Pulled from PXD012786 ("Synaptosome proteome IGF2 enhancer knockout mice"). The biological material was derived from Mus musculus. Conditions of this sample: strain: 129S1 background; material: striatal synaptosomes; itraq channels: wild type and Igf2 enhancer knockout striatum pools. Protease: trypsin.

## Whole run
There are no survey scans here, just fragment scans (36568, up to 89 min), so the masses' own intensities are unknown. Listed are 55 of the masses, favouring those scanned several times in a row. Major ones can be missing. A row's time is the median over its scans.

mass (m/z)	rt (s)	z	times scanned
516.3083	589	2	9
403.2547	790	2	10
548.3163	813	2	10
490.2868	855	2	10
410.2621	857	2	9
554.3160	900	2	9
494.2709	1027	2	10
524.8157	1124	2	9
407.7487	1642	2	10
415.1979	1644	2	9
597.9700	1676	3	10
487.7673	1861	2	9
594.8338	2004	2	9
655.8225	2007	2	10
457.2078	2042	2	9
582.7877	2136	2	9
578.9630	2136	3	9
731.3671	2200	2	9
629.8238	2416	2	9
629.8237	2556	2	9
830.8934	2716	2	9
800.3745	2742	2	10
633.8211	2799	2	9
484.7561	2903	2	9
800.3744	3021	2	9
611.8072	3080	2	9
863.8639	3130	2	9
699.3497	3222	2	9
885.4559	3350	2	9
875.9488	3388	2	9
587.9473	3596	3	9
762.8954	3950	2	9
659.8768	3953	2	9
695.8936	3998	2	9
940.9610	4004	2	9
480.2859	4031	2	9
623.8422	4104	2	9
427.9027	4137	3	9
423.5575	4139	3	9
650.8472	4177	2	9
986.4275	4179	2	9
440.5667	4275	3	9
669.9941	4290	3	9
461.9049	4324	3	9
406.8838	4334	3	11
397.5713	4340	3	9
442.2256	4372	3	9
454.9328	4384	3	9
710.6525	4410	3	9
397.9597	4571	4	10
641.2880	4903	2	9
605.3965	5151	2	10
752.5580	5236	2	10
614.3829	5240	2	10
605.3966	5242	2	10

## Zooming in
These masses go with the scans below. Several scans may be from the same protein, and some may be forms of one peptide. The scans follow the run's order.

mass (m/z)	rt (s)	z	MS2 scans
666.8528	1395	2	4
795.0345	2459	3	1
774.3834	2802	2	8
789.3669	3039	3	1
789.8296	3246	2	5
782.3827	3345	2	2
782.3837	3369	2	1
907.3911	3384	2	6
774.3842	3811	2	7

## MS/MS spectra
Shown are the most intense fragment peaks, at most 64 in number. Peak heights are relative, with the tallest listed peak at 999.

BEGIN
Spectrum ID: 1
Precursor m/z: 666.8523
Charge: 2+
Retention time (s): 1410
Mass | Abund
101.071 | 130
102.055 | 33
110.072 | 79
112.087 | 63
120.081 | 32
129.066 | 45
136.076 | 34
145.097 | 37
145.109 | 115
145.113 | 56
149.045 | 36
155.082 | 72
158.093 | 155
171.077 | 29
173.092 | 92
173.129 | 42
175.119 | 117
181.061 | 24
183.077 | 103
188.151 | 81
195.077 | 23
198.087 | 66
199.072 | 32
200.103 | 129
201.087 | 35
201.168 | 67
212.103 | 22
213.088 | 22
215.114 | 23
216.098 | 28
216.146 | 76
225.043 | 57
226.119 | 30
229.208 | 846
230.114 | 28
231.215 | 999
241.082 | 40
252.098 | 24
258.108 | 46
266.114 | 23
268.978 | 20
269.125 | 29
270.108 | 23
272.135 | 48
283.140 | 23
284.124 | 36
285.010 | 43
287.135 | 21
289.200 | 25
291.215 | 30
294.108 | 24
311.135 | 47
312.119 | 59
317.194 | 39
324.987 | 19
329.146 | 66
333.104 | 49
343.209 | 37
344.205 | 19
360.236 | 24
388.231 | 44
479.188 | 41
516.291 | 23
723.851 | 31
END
Top hit: [iTRAQ4plex]-ATAQEAQSLGGR, 90%
Fragment assignments:
y1 175.119
b1 216.146
b2 317.194
b3 388.231
b4 516.291
y1-NH3 158.093
y2-NH3 215.114
y3-NH3 272.135
a1 188.151
a2 289.200
a3 360.236
Q immonium 101.071
E immonium 102.055
R-NH3 immonium 112.087
cleaved tag 145.109

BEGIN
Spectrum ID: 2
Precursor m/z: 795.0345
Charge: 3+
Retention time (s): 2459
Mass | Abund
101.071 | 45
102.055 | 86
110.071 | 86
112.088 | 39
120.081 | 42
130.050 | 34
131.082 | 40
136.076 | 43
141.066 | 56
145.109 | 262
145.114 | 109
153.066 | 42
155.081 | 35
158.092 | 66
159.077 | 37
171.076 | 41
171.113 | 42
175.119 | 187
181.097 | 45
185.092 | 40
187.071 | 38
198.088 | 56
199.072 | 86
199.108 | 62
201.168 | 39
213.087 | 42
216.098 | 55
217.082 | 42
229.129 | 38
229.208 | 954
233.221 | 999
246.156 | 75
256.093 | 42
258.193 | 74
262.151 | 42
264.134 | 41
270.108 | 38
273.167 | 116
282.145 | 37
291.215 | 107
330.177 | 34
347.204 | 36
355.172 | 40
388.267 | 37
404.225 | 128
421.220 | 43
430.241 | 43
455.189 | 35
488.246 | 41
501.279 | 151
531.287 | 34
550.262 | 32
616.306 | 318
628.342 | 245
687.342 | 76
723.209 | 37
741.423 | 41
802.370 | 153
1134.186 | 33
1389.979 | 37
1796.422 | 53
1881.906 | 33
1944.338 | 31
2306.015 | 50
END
Top hit: [iTRAQ4plex]-LQDDADTDNTGESALPTM[Oxidation]TAR as its M+1 isotope, 85%
Fragment assignments:
y1 175.119
y2 246.156
y3 347.204
b1 258.193
b3 501.279
b4 616.306
b5 687.342
b6 802.370
y1-NH3 158.092
y2-NH3 229.129
y3-NH3 330.177
y4-CH4SO 430.241
y5-CH4SO 531.287
y6-CH4SO 628.342
y7-CH4SO 741.423
Q immonium 101.071
E immonium 102.055
R-NH3 immonium 112.088
cleaved tag 145.109

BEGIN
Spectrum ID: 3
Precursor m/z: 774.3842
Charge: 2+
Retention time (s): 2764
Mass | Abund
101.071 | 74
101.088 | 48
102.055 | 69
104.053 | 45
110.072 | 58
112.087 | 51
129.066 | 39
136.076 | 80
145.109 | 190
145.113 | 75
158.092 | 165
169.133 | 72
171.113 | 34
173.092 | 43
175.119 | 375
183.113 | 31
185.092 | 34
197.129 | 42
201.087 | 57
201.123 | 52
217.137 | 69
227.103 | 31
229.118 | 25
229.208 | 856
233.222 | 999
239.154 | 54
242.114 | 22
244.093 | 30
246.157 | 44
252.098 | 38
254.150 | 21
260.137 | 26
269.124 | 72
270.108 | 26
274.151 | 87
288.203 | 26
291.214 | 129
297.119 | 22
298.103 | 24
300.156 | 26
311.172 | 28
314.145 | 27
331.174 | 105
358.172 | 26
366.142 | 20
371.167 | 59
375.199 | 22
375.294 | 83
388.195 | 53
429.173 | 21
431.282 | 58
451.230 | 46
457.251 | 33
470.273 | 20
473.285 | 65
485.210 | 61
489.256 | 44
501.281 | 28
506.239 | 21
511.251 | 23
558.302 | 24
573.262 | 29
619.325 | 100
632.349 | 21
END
Top hit: [iTRAQ4plex]-ADGLGGQADLMAER, 99%
Fragment assignments:
y1 175.119
y3 375.199
y4 506.239
y5 619.325
b2 331.174
b3 388.195
b4 501.281
b5 558.302
y1-NH3 158.092
y3-NH3 358.172
a4 473.285
Q immonium 101.071
E immonium 102.055
M immonium 104.053
R-NH3 immonium 112.087
cleaved tag 145.109

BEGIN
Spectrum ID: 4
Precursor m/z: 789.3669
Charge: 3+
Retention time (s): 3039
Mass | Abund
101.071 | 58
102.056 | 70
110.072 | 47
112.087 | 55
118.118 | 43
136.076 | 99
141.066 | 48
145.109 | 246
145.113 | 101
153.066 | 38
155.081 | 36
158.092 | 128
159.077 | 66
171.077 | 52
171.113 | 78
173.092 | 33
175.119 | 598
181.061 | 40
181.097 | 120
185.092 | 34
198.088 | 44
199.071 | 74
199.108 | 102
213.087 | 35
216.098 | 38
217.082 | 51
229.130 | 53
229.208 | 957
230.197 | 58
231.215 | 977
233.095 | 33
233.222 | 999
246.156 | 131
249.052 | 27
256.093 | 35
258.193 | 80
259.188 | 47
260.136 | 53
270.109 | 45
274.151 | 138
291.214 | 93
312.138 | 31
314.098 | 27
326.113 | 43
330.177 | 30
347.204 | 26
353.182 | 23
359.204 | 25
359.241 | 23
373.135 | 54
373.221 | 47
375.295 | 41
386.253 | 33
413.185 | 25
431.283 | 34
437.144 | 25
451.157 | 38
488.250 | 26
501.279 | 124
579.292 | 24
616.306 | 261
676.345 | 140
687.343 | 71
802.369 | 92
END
Top hit: [iTRAQ4plex]-LQDDADTDNTGESALPTMTAR, 99%
Fragment assignments:
y1 175.119
y2 246.156
y3 347.204
y5 579.292
y6 676.345
b1 258.193
b2 386.253
b3 501.279
b4 616.306
b5 687.343
b6 802.369
y1-NH3 158.092
y2-NH3 229.130
y3-NH3 330.177
a1 230.197
Q immonium 101.071
E immonium 102.056
R-NH3 immonium 112.087
cleaved tag 145.109

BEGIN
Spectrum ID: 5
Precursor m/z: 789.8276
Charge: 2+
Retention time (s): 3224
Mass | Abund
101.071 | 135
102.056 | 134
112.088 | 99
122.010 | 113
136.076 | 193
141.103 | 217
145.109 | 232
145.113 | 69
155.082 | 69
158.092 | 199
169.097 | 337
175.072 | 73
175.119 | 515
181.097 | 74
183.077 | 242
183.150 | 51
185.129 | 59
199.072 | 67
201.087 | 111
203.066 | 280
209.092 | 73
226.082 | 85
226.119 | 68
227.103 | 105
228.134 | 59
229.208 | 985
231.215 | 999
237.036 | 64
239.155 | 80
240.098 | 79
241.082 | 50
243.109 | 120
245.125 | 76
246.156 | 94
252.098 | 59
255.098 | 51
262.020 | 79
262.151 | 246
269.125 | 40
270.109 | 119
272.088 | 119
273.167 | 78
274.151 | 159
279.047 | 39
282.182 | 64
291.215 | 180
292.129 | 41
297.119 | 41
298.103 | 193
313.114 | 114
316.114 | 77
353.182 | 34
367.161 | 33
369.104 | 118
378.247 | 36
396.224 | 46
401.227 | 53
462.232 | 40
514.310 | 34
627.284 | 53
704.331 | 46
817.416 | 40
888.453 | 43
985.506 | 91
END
Top hit: [Acetyl]-ASDC[Methylthio]EPALNQAESR, 99%
Fragment assignments:
y1 175.119
y2 262.151
y4 462.232
y6 704.331
y7 817.416
y8 888.453
y9 985.506
b2 201.087
b3 316.114
y1-NH3 158.092
y2-NH3 245.125
b2-H2O 183.077
b3-H2O 298.103
internal-PAL 282.182
internal-PALN 396.224
Q immonium 101.071
E immonium 102.056
R-NH3 immonium 112.088

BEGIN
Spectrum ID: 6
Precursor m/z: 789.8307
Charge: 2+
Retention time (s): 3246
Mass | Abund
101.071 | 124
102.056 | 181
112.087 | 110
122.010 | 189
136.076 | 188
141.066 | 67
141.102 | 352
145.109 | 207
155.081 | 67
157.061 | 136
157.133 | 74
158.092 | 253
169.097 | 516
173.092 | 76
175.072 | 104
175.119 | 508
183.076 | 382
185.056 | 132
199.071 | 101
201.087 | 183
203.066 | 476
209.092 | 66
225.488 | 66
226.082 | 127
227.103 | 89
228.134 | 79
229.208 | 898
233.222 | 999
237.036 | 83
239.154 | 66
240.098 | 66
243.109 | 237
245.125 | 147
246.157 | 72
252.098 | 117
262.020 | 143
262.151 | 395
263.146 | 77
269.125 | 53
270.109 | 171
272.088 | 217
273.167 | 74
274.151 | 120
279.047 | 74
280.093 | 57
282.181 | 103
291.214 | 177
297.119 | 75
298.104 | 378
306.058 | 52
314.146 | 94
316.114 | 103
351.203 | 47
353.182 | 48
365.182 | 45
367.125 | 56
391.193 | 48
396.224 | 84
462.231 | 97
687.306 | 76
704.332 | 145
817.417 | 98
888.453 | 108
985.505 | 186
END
The same precursor as scan 5 and at about the same time. Shared peaks include that scan's b3, y1, y2, y4, y6, y7, y8 and y9.
Top hit: [Acetyl]-ASDC[Methylthio]EPALNQAESR, 99%
Fragment assignments:
y1 175.119
y2 262.151
y3 391.193
y4 462.231
y6 704.332
y7 817.417
y8 888.453
y9 985.505
b2 201.087
b3 316.114
y1-NH3 158.092
y2-NH3 245.125
y6-NH3 687.306
b2-H2O 183.076
b3-H2O 298.104
a2 173.092
internal-PAL 282.181
internal-NQA 314.146
internal-PALN 396.224
Q immonium 101.071
E immonium 102.056
R-NH3 immonium 112.087

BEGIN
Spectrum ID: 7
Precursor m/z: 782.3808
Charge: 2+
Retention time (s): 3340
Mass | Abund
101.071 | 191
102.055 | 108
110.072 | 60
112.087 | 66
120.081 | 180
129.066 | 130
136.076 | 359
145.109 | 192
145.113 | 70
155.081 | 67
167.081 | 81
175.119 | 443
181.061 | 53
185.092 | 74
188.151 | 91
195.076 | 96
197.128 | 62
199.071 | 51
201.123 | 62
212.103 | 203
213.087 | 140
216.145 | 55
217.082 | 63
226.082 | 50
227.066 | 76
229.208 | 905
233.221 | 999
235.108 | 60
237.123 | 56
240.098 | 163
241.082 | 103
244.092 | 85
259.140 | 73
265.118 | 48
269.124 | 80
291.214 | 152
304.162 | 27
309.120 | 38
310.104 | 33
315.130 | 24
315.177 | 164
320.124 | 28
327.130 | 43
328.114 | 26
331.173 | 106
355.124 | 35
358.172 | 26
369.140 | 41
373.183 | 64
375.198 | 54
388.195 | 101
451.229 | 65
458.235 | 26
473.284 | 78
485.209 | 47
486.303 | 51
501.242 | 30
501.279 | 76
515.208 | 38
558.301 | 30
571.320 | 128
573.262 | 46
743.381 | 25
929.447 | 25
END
Against scan 3, the neutral mass is about 15.99 Da heavier. The peaks in common include that scan's b2, b3, b4, b5, y1 and y3.
Top hit: [iTRAQ4plex]-ADGLGGQADLM[Oxidation]AER, 90%
Fragment assignments:
y1 175.119
y2 304.162
y3 375.198
b1 216.145
b2 331.173
b3 388.195
b4 501.279
b5 558.301
b7 743.381
b9 929.447
y3-NH3 358.172
y4-CH4SO 458.235
y5-CH4SO 571.320
a1 188.151
a4 473.284
Q immonium 101.071
E immonium 102.055
R-NH3 immonium 112.087
cleaved tag 145.109

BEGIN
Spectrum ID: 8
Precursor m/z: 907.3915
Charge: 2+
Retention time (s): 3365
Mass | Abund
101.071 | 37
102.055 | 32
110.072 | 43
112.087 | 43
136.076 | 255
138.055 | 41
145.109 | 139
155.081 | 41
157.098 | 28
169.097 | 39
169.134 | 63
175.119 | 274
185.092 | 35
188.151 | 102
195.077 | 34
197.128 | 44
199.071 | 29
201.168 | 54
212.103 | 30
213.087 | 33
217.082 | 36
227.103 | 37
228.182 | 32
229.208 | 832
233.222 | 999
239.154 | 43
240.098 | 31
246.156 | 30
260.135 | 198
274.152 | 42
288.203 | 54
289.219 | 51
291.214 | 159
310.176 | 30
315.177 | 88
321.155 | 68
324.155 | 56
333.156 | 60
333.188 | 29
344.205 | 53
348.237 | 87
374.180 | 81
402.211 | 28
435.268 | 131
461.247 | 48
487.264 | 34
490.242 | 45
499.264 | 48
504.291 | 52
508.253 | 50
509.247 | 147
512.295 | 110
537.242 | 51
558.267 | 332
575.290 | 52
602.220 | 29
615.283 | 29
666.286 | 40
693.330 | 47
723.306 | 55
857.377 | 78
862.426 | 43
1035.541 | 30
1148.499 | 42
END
Top hit: [iTRAQ4plex]-DNYEGYAPSDGYYR, 99%
Fragment assignments:
y1 175.119
y4 558.267
y7 857.377
y10 1148.499
b1 260.135
b2 374.180
b3 537.242
b4 666.286
b5 723.306
y2-NH3 321.155
a3 509.247
E immonium 102.055
R-NH3 immonium 112.087
Y immonium 136.076
cleaved tag 145.109

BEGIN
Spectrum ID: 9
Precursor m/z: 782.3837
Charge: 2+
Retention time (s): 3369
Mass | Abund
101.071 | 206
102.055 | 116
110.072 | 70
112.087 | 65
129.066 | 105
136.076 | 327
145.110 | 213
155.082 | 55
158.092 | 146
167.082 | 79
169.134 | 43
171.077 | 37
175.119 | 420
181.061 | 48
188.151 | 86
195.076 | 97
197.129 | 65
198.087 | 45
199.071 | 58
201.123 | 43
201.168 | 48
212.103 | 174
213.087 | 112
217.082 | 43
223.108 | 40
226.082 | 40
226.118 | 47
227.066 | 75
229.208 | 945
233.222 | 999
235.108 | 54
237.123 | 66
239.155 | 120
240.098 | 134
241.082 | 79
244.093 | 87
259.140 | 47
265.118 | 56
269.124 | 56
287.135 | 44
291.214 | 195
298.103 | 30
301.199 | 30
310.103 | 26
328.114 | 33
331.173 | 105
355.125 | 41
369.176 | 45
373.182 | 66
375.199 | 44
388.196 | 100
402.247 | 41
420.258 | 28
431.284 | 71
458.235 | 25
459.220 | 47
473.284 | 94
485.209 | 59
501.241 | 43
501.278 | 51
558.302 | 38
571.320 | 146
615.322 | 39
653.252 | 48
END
The same precursor as scan 7 and at about the same time. The peaks in common include that scan's b2, b3, b4, b5, y1 and y3.
Top hit: [iTRAQ4plex]-ADGLGGQADLM[Oxidation]AER, 99%
Fragment assignments:
y1 175.119
y3 375.199
b2 331.173
b3 388.196
b4 501.278
b5 558.302
b6 615.322
y1-NH3 158.092
y2-NH3 287.135
y4-CH4SO 458.235
y5-CH4SO 571.320
a1 188.151
a4 473.284
Q immonium 101.071
E immonium 102.055
R-NH3 immonium 112.087
cleaved tag 145.110

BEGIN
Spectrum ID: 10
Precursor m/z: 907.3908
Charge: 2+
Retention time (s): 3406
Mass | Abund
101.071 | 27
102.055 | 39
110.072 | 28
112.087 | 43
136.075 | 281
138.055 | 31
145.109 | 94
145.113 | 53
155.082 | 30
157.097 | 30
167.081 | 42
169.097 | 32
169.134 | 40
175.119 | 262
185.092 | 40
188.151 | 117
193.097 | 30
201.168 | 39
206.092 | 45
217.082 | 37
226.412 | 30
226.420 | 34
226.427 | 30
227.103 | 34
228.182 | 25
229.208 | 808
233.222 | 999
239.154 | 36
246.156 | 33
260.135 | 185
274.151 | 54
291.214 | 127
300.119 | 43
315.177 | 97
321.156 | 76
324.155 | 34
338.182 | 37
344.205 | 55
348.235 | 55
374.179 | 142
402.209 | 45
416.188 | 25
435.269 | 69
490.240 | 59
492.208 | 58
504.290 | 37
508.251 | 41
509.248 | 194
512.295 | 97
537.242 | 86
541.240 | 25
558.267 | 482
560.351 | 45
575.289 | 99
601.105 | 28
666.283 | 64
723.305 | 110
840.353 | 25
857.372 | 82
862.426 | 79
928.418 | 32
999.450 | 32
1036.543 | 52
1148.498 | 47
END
Same precursor as scan 8. Shared peaks include that scan's b2, b3, b4, b5, y1, y4, y7 and y10.
Top hit: [iTRAQ4plex]-DNYEGYAPSDGYYR, 99%
Fragment assignments:
y1 175.119
y2 338.182
y4 558.267
y7 857.372
y8 928.418
y10 1148.498
b1 260.135
b2 374.179
b3 537.242
b4 666.283
b5 723.305
y2-NH3 321.156
y4-NH3 541.240
y7-NH3 840.353
a3 509.248
internal-PSD 300.119
E immonium 102.055
R-NH3 immonium 112.087
Y immonium 136.075
cleaved tag 145.109

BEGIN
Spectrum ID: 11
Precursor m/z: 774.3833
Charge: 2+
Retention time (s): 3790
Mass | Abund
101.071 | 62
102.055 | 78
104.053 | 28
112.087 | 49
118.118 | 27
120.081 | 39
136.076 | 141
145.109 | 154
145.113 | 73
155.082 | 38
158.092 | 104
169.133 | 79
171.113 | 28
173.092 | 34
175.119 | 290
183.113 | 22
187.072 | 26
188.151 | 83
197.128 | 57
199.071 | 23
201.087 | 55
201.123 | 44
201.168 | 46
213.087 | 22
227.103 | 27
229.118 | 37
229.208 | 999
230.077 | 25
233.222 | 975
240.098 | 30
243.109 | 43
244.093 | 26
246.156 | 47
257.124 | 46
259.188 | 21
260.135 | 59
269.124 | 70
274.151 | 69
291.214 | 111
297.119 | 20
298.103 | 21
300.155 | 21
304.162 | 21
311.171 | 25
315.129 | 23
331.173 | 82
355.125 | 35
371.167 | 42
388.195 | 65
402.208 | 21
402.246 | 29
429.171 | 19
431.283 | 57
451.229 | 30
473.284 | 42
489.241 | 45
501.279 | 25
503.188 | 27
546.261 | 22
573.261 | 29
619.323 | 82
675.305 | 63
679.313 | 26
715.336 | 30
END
Same precursor as scan 3, but 17 min later. Shared peaks include scan 3's b2, b3, b4, y1 and y5.
Top hit: [iTRAQ4plex]-ADGLGGQADLMAER, 90%
Fragment assignments:
y1 175.119
y2 304.162
y5 619.323
b2 331.173
b3 388.195
b4 501.279
y1-NH3 158.092
a1 188.151
a4 473.284
Q immonium 101.071
E immonium 102.055
M immonium 104.053
R-NH3 immonium 112.087
cleaved tag 145.109

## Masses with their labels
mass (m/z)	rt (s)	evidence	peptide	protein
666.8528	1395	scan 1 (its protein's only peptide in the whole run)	[iTRAQ4plex]-ATAQEAQSLGGR	Dhrs1 (rests on one peptide)
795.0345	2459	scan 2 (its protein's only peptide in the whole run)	[iTRAQ4plex]-LQDDADTDNTGESALPTM[Oxidation]TAR as its M+1 isotope	Kcnd2 (rests on one peptide)
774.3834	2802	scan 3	[iTRAQ4plex]-ADGLGGQADLMAER	Sv2b
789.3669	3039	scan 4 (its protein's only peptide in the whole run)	[iTRAQ4plex]-LQDDADTDNTGESALPTMTAR	Kcnd2 (rests on one peptide)
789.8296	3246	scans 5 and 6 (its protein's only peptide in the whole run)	[Acetyl]-ASDC[Methylthio]EPALNQAESR	Ncdn (rests on one peptide)
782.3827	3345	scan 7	[iTRAQ4plex]-ADGLGGQADLM[Oxidation]AER	Sv2b
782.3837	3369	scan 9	[iTRAQ4plex]-ADGLGGQADLM[Oxidation]AER	Sv2b
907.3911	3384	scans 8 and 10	[iTRAQ4plex]-DNYEGYAPSDGYYR	Sv2b
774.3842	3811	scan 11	[iTRAQ4plex]-ADGLGGQADLMAER	Sv2b

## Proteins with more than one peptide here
- Scans 3, 7, 8, 9, 10 and 11: 2 peptides of Synaptic vesicle glycoprotein 2B (Sv2b, Q8BG39). These scans cover residues 8-21 and 71-84 of its 683 residues.